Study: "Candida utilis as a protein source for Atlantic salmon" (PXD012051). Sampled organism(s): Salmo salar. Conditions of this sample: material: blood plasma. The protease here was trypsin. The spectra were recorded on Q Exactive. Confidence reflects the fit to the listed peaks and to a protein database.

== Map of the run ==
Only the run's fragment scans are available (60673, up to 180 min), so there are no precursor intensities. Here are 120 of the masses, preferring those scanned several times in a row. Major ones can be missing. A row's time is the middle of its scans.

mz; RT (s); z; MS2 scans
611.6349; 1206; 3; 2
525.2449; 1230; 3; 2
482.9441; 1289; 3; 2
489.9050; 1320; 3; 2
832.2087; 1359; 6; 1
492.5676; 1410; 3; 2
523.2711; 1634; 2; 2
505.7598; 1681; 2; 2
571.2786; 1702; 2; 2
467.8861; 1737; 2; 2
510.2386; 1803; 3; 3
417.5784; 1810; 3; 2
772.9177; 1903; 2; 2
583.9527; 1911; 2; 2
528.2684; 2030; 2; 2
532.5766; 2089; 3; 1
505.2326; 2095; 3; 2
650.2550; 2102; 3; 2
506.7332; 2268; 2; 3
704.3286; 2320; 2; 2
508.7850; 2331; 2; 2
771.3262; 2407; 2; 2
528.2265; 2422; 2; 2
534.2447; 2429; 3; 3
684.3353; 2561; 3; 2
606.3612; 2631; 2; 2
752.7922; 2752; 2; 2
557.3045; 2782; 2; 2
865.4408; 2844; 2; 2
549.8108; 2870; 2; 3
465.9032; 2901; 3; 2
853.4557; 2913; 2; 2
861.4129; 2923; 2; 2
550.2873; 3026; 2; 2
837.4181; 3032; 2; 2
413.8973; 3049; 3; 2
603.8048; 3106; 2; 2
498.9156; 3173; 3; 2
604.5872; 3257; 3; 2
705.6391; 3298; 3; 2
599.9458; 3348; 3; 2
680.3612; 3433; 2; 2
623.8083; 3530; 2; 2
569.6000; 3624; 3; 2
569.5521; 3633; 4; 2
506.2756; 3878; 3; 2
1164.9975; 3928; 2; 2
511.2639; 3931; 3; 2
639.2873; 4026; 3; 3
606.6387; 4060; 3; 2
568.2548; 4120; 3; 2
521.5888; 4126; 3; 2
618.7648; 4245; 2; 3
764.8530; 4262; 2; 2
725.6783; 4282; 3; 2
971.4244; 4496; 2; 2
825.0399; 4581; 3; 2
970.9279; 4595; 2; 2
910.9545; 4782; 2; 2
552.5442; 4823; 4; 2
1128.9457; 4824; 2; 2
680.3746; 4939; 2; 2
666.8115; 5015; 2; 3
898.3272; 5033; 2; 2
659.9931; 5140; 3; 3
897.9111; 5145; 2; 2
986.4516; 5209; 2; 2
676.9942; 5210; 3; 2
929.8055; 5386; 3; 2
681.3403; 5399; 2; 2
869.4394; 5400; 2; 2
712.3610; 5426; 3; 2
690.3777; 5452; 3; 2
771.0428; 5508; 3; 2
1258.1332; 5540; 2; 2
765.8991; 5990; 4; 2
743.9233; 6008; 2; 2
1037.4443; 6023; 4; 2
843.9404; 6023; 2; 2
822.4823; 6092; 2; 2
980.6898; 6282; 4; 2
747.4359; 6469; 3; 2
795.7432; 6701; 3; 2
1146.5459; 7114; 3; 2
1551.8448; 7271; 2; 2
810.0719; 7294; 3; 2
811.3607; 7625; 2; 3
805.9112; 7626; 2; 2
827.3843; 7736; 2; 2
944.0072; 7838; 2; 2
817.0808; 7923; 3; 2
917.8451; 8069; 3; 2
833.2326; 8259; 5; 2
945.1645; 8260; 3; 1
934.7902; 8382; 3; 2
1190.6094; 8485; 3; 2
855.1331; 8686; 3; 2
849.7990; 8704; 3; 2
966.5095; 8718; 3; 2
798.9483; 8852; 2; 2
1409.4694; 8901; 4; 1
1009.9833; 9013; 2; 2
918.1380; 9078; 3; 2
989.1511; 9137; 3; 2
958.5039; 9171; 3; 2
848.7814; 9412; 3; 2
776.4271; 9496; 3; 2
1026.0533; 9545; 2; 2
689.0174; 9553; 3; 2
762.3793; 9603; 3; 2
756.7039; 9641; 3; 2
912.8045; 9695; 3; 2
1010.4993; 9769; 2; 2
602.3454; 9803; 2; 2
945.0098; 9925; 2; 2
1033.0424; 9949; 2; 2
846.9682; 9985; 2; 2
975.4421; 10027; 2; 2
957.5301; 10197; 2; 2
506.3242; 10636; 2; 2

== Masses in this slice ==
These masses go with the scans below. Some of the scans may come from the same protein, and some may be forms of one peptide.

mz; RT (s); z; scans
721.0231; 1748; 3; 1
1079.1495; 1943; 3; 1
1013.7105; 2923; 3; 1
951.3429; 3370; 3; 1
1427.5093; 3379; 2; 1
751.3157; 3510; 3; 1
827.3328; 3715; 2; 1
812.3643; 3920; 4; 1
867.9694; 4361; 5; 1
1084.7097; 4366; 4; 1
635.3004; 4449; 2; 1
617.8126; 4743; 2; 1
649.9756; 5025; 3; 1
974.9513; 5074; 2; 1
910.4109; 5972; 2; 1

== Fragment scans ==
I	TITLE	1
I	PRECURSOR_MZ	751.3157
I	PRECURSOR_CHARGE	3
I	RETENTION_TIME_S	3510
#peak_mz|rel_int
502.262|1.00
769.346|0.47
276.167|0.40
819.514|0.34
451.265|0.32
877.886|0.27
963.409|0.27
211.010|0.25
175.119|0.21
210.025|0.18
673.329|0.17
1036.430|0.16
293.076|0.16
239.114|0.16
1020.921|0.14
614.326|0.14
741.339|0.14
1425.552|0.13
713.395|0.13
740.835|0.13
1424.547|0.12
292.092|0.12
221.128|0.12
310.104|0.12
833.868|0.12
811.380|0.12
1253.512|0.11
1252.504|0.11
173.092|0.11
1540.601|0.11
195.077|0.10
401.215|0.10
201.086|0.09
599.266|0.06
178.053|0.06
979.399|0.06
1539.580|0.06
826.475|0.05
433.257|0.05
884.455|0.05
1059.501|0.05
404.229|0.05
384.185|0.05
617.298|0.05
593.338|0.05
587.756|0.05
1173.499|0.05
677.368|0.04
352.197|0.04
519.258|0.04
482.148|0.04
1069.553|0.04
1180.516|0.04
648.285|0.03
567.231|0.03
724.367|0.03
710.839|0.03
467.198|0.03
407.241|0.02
Fragment assignments:
175.119 → y1
276.167 → y2
502.262 → y4
519.258 → y8++
599.266 → y9++
740.835 → y11++
769.346 → y12++
833.868 → y13++
963.409 → y16++
1020.921 → y17++
195.077 → b2-NH3
310.104 → b3-NH3
482.148 → b5-NH3
741.339 → y11++ isotope
Peptide: NPDGDSEGPWC(+57.02)YTRDPETR (0.99)

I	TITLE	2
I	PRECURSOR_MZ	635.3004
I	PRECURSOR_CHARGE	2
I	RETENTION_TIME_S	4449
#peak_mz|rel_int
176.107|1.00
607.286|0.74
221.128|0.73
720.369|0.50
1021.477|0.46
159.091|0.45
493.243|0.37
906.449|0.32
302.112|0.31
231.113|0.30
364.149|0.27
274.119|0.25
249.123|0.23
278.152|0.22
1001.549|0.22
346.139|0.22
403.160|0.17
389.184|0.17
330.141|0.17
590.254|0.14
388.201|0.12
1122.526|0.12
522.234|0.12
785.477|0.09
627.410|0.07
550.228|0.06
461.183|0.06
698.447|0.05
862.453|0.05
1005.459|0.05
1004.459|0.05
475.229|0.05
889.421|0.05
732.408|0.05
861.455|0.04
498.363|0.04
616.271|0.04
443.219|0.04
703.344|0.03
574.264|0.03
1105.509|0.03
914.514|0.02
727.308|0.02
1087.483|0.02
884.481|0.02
Fragment assignments:
278.152 → y2
493.243 → y4
607.286 → y5
720.369 → y6
906.449 → y7
1021.477 → y8
1122.526 → y9
249.123 → b2
364.149 → b3
550.228 → b4
388.201 → y3-H2O
389.184 → y3-NH3
475.229 → y4-H2O
590.254 → y5-NH3
703.344 → y6-NH3
889.421 → y7-NH3
231.113 → b2-H2O
346.139 → b3-H2O
221.128 → a2
522.234 → a4
274.119 → int. DW-CO
302.112 → int. DW
330.141 → int. NSQ
403.160 → int. TDW
461.183 → int. NSQM
159.091 → immonium W
Peptide: FTDWINSQMK (0.99)

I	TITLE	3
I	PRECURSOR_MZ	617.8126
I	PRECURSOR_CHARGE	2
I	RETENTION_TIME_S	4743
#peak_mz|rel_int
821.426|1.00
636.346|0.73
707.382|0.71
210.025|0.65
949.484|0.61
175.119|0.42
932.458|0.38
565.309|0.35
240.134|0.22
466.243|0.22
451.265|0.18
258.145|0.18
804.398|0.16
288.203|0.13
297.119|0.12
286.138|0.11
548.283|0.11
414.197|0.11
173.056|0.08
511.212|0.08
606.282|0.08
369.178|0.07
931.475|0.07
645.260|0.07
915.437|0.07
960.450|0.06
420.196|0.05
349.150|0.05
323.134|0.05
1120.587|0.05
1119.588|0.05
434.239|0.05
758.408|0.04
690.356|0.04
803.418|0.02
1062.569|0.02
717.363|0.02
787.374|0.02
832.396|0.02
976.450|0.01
Fragment assignments: no ion series assigned
Peptide: no confident match

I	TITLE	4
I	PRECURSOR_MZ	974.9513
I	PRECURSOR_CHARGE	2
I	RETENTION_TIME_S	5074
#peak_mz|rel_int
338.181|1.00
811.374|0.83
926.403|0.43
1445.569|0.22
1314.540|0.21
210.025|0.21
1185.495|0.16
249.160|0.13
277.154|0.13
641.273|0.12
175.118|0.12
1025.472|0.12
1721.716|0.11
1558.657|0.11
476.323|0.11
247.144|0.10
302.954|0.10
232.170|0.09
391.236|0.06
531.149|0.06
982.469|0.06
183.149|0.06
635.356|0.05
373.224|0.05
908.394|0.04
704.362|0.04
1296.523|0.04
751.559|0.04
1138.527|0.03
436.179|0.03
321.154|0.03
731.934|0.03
Fragment assignments:
175.118 → y1
338.181 → y2
641.273 → y5
811.374 → y7
926.403 → y8
1025.472 → y9
1185.495 → y10
1314.540 → y11
1445.569 → y12
1558.657 → y13
1721.716 → y14
391.236 → b3
635.356 → b5
1138.527 → b9
321.154 → y2-NH3
436.179 → y3-NH3
908.394 → y8-H2O
1296.523 → y11-H2O
373.224 → b3-H2O
249.160 → int. YL-CO
277.154 → int. YL
Peptide: KVYLMEC(+57.02)VN(+0.98)GIGMDYR (0.99)

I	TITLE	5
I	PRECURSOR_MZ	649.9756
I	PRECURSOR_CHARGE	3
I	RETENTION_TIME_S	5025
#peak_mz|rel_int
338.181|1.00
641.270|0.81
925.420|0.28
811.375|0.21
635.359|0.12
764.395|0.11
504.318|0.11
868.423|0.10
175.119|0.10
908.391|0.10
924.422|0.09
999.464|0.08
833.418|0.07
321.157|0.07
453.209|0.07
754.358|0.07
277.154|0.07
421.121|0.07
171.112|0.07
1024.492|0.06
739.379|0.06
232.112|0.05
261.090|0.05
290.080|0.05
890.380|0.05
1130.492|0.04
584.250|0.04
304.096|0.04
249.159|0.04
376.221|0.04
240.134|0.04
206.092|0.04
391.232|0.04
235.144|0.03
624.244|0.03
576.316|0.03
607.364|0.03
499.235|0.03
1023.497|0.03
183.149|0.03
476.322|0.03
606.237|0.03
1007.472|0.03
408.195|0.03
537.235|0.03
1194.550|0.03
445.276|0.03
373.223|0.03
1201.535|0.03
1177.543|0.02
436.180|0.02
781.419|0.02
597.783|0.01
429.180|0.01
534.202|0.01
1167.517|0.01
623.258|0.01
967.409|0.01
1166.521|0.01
Compared with scan 4, the neutral mass is about 0.98 Da lighter. The peaks in common include that scan's b3, b5, y1, y2, y5 and y7. Shifted by that mass: scan 4's y8 to 925.420, y9 to 1024.492.
Fragment assignments:
175.119 → y1
338.181 → y2
453.209 → y3
584.250 → y4
641.270 → y5
754.358 → y6
811.375 → y7
925.420 → y8
1024.492 → y9
391.232 → b3
504.318 → b4
635.359 → b5
764.395 → b6
924.422 → b7
1023.497 → b8
1194.550 → b10
597.783 → b10++
321.157 → y2-NH3
436.180 → y3-NH3
623.258 → y5-H2O
624.244 → y5-NH3
908.391 → y8-NH3
1007.472 → y9-NH3
1166.521 → y10-H2O
373.223 → b3-H2O
1177.543 → b10-NH3
476.322 → a4
607.364 → a5
249.159 → int. YL-CO
261.090 → int. ME
277.154 → int. YL
290.080 → int. EC(+57.02)
304.096 → int. GMD
376.221 → int. VYL
408.195 → int. YLM
421.121 → int. MEC(+57.02)
534.202 → int. LMEC(+57.02)
537.235 → int. YLME
1167.517 → y10-H2O isotope
Peptide: KVYLMEC(+57.02)VNGIGMDYR (0.99)
Apparently also in the isolation window: VAMMEYMAQVK [z=2] - b2 171.112, y4 445.276, y5 576.316, y6 739.379, y7 868.423, y8 999.464, y10 1201.535

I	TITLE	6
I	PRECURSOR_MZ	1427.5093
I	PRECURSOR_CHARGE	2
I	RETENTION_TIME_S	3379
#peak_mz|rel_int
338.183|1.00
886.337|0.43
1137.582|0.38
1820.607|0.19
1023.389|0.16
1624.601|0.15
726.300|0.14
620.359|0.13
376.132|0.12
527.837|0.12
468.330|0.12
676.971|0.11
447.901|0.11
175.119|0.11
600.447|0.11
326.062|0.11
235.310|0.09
Fragment assignments:
175.119 → y1
338.183 → y2
726.300 → y6
886.337 → y7
1023.389 → y8
Peptide: WETC(+57.02)NVQDC(+57.02)SEEC(+57.02)MHC(+57.02)SGEDYR at M+2 (0.55) / none of these (0.45)

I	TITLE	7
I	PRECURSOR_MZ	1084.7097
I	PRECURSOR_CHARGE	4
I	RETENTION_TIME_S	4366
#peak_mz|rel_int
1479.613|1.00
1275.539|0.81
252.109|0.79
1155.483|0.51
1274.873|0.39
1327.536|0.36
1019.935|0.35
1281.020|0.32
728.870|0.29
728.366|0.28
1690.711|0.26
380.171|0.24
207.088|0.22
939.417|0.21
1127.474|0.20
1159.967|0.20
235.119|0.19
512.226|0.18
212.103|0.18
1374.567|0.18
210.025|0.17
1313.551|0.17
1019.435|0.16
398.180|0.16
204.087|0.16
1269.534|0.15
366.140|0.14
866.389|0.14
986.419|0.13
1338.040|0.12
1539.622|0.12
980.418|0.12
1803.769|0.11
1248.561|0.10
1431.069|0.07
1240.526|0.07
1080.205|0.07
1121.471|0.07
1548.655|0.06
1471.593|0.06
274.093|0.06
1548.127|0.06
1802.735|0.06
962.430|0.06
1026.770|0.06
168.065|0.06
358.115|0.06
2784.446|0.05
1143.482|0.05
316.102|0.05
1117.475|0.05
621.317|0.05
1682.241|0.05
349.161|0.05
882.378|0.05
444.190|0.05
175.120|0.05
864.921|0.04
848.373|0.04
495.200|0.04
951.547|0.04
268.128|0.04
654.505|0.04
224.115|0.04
Fragment assignments:
175.120 → y1
882.378 → y6
939.417 → y7
1155.483 → y9
1327.536 → y11
1539.622 → y13
1159.967 → y19++
1281.020 → y21++
1431.069 → y24++
1479.613 → y25++
1548.127 → y26++
1690.711 → y29++
1127.474 → y29+++
398.180 → b3
512.226 → b4
1240.526 → b11
380.171 → b3-H2O
495.200 → b4-NH3
1121.471 → b10-H2O
1080.205 → parent-NH3++++
349.161 → int. PHN
444.190 → int. PNMT
Peptide: YPHNPNMTPSTHPNADLESNFC(+57.02)RN(+0.98)PDGDSEGPWC(+57.02)YTR at M+1 (0.60) / YPHNPNMTPSTHPNADLESN(+0.98)FC(+57.02)RNPDGDSEGPWC(+57.02)YTR at M+1 (0.25)

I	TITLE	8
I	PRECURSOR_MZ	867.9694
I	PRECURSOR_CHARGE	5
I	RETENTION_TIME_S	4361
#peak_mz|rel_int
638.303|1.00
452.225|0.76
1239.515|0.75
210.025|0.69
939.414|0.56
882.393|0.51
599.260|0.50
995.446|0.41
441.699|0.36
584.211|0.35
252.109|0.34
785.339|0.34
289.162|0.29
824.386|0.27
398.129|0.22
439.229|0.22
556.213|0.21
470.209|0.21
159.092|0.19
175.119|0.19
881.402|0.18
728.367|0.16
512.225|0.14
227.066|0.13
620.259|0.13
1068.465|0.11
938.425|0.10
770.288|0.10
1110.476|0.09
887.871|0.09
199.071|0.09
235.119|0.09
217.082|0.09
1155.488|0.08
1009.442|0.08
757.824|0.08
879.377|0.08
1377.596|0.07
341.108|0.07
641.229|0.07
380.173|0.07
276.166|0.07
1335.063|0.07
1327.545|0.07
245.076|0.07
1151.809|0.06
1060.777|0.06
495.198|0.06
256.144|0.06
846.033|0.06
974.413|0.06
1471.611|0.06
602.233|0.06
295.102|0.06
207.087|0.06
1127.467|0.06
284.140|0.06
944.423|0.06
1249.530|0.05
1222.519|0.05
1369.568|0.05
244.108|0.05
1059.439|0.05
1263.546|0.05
Fragment assignments:
175.119 → y1
276.166 → y2
439.229 → y3
599.260 → y4
785.339 → y5
882.393 → y6
441.699 → y6++
939.414 → y7
470.209 → y7++
1068.465 → y8
1155.488 → y9
1327.545 → y11
512.225 → b4
1377.596 → b12
944.423 → b17++
380.173 → b3-H2O
495.198 → b4-NH3
1222.519 → b11-H2O
879.377 → b16-NH3++
159.092 → immonium W
Peptide: YPHNPNMTPSTHPNADLESNFC(+57.02)RNPDGDSEGPWC(+57.02)YTR at M+2 (0.65) / YPHNPNMTPSTHPNADLESNFC(+57.02)RN(+0.98)PDGDSEGPWC(+57.02)YTR at M+1 (0.15) / YPHNPNMTPSTHPNADLESN(+0.98)FC(+57.02)RNPDGDSEGPWC(+57.02)YTR at M+1 (0.05) / none of these (0.15)

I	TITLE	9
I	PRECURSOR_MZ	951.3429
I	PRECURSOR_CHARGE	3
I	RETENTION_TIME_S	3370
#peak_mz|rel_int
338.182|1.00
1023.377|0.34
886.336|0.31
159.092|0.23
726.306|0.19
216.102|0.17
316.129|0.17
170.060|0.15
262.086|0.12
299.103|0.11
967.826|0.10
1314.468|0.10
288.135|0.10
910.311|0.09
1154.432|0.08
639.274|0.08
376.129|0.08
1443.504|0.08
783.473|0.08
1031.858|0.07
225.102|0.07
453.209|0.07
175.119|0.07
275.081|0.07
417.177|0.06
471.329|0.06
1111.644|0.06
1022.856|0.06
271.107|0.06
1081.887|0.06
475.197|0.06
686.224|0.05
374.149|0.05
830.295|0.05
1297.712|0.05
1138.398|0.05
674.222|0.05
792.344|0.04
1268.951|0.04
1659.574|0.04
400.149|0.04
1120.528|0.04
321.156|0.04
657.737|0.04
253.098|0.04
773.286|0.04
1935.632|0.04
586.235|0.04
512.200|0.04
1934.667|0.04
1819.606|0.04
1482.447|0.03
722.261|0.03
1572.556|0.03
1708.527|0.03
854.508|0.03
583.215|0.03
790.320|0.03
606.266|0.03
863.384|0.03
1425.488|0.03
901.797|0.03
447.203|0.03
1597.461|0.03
Fragment assignments:
175.119 → y1
338.182 → y2
453.209 → y3
639.274 → y5
726.306 → y6
886.336 → y7
512.200 → y8++
1154.432 → y9
1314.468 → y10
657.737 → y10++
1443.504 → y11
722.261 → y11++
1572.556 → y12
1659.574 → y13
830.295 → y13++
1819.606 → y14
910.311 → y14++
967.826 → y15++
1031.858 → y16++
1138.398 → y18++
1268.951 → y20++
316.129 → b2
417.177 → b3
790.320 → b6
321.156 → y2-NH3
1425.488 → y11-H2O
901.797 → y14-NH3++
1022.856 → y16-H2O++
674.222 → b5-NH3
773.286 → b6-NH3
288.135 → a2
262.086 → int. TC(+57.02)
275.081 → int. C(+57.02)N
374.149 → int. C(+57.02)NV
376.129 → int. TC(+57.02)N
475.197 → int. TC(+57.02)NV
159.092 → immonium W
Peptide: WETC(+57.02)NVQDC(+57.02)SEEC(+57.02)MHC(+57.02)SGEDYR (0.99)

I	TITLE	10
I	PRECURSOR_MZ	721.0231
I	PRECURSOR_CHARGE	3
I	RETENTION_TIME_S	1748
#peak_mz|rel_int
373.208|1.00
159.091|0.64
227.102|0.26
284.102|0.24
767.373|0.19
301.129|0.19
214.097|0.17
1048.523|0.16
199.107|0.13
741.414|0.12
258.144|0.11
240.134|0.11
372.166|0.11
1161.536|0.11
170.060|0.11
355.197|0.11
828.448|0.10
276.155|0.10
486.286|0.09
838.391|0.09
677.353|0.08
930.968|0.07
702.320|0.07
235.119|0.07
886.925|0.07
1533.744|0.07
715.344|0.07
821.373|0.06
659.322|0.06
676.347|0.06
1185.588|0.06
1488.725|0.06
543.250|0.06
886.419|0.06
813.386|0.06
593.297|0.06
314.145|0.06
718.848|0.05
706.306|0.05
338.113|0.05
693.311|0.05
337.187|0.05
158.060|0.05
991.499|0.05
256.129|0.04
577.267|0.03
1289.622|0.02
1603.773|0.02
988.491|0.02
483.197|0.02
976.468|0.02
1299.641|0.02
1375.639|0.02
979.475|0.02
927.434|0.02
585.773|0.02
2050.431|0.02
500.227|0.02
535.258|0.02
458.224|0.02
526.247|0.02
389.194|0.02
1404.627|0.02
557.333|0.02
Fragment assignments:
276.155 → y2
373.208 → y3
486.286 → y4
557.333 → y5
741.414 → y7
828.448 → y8
991.499 → y9
1048.523 → y10
1185.588 → y11
593.297 → y11++
1299.641 → y12
718.848 → y13++
1533.744 → y14
767.373 → y14++
930.968 → y17++
301.129 → b2
372.166 → b3
500.227 → b4
976.468 → b8
585.773 → b10++
838.391 → b15++
258.144 → y2-H2O
355.197 → y3-H2O
886.925 → y16-NH3++
979.475 → y18-NH3++
284.102 → b2-NH3
483.197 → b4-NH3
577.267 → b10-NH3++
702.320 → b12-NH3++
886.419 → b16-NH3++
715.344 → parent-NH3+++
199.107 → int. PE-CO
227.102 → int. PE
235.119 → int. PH
256.129 → int. PSA
314.145 → int. NAQ
706.306 → int. PHNHGY
159.091 → immonium W
Peptide: WNAQKPHNHGYSPSALPEK (0.99)

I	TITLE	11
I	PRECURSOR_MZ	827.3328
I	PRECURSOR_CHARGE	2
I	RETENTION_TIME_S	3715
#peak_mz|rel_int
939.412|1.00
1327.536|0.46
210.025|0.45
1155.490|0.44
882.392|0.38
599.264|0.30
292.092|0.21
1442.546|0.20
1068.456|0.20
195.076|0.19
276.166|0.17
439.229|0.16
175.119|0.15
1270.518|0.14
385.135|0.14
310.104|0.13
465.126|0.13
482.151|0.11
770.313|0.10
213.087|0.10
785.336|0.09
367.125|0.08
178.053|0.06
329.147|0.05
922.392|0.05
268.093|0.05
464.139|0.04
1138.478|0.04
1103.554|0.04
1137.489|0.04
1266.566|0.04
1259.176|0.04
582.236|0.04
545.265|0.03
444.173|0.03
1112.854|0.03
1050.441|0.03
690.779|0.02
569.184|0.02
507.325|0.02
Fragment assignments:
175.119 → y1
276.166 → y2
439.229 → y3
599.264 → y4
785.336 → y5
882.392 → y6
939.412 → y7
1068.456 → y8
1155.490 → y9
1270.518 → y10
1327.536 → y11
770.313 → y13++
582.236 → y4-NH3
922.392 → y7-NH3
1050.441 → y8-H2O
195.076 → b2-NH3
310.104 → b3-NH3
367.125 → b4-NH3
482.151 → b5-NH3
569.184 → b6-NH3
213.087 → int. PD
385.135 → int. PDGD
Peptide: NPDGDSEGPWC(+57.02)YTR (0.99)

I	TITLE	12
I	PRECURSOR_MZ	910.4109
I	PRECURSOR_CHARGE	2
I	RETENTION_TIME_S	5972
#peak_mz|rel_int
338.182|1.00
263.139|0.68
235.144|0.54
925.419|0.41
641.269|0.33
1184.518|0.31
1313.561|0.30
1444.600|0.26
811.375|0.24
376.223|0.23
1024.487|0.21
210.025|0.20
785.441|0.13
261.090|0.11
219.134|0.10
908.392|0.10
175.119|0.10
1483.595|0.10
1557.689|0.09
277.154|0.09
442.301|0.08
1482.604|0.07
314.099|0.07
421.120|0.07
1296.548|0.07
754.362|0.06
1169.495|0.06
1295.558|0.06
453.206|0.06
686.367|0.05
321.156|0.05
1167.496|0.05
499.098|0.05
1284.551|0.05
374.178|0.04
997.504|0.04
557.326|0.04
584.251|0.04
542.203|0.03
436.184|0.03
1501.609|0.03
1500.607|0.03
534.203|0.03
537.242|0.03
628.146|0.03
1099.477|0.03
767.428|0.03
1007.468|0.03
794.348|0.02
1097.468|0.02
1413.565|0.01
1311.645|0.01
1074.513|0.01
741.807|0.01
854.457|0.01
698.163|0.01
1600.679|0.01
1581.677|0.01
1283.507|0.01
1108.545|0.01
Against scan 5, this peptide measures about 128.10 Da lighter. Shared peaks include that scan's y2, y3, y4, y5, y6, y7, y8 and y9. Moved by the same mass: that scan's b3 to 263.139 (b2 here), b4 to 376.223 (b3 here).
Fragment assignments:
175.119 → y1
338.182 → y2
453.206 → y3
584.251 → y4
641.269 → y5
754.362 → y6
811.375 → y7
925.419 → y8
1024.487 → y9
1184.518 → y10
1313.561 → y11
1444.600 → y12
1557.689 → y13
263.139 → b2
376.223 → b3
321.156 → y2-NH3
436.184 → y3-NH3
794.348 → y7-NH3
908.392 → y8-NH3
1007.468 → y9-NH3
1167.496 → y10-NH3
1295.558 → y11-H2O
235.144 → a2
261.090 → int. ME
277.154 → int. YL
421.120 → int. MEC(+57.02)
534.203 → int. LMEC(+57.02)
Peptide: VYLMEC(+57.02)VNGIGMDYR (0.99)

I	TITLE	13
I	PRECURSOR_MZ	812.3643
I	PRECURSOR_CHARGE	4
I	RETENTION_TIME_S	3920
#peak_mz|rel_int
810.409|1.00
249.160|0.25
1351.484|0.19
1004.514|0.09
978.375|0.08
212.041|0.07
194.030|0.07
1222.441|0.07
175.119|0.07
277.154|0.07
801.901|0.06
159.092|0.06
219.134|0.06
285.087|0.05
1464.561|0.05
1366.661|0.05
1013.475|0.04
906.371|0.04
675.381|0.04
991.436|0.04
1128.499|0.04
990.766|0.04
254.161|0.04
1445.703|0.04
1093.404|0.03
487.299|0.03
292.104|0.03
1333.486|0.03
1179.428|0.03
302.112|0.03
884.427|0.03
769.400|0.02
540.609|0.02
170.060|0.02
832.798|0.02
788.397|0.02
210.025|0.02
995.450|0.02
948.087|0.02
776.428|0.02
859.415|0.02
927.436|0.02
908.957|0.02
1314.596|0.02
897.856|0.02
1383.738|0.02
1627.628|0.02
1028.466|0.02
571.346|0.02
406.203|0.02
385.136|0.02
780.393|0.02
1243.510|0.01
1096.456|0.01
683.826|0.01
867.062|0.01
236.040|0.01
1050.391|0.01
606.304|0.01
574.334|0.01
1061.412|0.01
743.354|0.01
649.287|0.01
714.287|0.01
Fragment assignments:
175.119 → y1
487.299 → y4
574.334 → y5
675.381 → y6
776.428 → y7
1366.661 → y11
683.826 → y11++
810.409 → y13++
540.609 → y13+++
990.766 → y24+++
1028.466 → y25+++
277.154 → b2
406.203 → b3
1243.510 → b9
1627.628 → b13
801.901 → y13-NH3++
859.415 → y14-NH3++
249.160 → a2
254.161 → int. PR
385.136 → int. PDGD
159.092 → immonium W
Peptide: YLEEDYC(+57.02)RNPDGDPRPWC(+57.02)FTTSPSKR (0.90)

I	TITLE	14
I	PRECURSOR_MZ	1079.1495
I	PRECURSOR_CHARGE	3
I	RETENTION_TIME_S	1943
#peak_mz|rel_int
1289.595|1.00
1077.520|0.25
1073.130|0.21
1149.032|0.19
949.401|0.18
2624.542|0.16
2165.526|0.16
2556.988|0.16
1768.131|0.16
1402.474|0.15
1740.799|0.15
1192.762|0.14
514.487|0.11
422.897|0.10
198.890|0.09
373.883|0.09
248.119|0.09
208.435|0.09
Fragment assignments:
949.401 → y8
1077.520 → y9
1289.595 → y11
Peptide: WSSQSPHQHASFNPESHPDKGLESNNC(+57.02)R at M+2 (0.60) / none of these (0.40)

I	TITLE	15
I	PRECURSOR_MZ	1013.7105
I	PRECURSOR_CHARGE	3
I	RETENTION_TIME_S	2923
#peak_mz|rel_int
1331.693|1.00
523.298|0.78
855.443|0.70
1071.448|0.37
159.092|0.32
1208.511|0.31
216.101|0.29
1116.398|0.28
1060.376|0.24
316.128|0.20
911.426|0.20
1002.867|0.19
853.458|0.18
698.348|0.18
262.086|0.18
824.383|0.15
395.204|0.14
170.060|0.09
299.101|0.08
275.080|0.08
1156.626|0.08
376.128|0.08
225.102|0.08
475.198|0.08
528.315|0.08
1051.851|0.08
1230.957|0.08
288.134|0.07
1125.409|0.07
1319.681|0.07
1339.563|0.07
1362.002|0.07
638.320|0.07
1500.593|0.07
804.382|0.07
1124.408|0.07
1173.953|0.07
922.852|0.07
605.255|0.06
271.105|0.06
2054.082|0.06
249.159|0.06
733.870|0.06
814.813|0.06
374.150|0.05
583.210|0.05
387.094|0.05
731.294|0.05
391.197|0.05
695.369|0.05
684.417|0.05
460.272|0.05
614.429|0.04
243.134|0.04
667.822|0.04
Fragment assignments:
523.298 → y4
638.320 → y5
824.383 → y7
911.426 → y8
1071.448 → y9
1208.511 → y10
1339.563 → y11
814.813 → y13++
922.852 → y15++
1002.867 → y16++
1060.376 → y17++
1124.408 → y18++
1173.953 → y19++
1362.002 → y22++
316.128 → b2
1051.851 → y17-NH3++
288.134 → a2
262.086 → int. TC(+57.02)
159.092 → immonium W
Peptide: WETC(+57.02)N(+0.98)VQDC(+57.02)SEEC(+57.02)MHC(+57.02)SGEDYRGK at M+1 (0.70) / WETC(+57.02)NVQDC(+57.02)SEEC(+57.02)MHC(+57.02)SGEDYRGK at M+2 (0.15)

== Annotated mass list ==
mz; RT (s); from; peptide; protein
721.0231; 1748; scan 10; WNAQKPHNHGYSPSALPEK; plg
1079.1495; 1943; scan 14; WSSQSPHQHASFNPESHPDKGLESNNC(+57.02)R at M+2 (uncertain); plg, if the peptide is right
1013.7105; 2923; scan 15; WETC(+57.02)N(+0.98)VQDC(+57.02)SEEC(+57.02)MHC(+57.02)SGEDYRGK at M+1 (uncertain); plg
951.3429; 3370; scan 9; WETC(+57.02)NVQDC(+57.02)SEEC(+57.02)MHC(+57.02)SGEDYR; plg
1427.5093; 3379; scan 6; WETC(+57.02)NVQDC(+57.02)SEEC(+57.02)MHC(+57.02)SGEDYR at M+2 (uncertain); plg, if the peptide is right
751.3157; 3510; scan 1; NPDGDSEGPWC(+57.02)YTRDPETR; plg
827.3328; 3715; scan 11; NPDGDSEGPWC(+57.02)YTR; plg
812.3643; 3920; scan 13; YLEEDYC(+57.02)RNPDGDPRPWC(+57.02)FTTSPSKR; plg
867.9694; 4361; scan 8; YPHNPNMTPSTHPNADLESNFC(+57.02)RNPDGDSEGPWC(+57.02)YTR at M+2 (uncertain); plg
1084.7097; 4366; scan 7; YPHNPNMTPSTHPNADLESNFC(+57.02)RN(+0.98)PDGDSEGPWC(+57.02)YTR at M+1 (uncertain); plg
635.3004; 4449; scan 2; FTDWINSQMK; plg
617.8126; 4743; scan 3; unlabelled; -
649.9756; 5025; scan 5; KVYLMEC(+57.02)VNGIGMDYR; plg
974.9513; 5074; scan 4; KVYLMEC(+57.02)VN(+0.98)GIGMDYR; plg
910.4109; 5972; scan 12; VYLMEC(+57.02)VNGIGMDYR; plg

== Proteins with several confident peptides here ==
- Scans 1, 2, 4, 5, 7, 8, 9, 10, 11, 12, 13 and 15: 10 peptides of Plasminogen (plg, A0A1S3S8H0). These scans cover residues 96-111, 130-195, 208-252 and 793-802 of its 805 residues. Scans 6 and 14 may belong here too.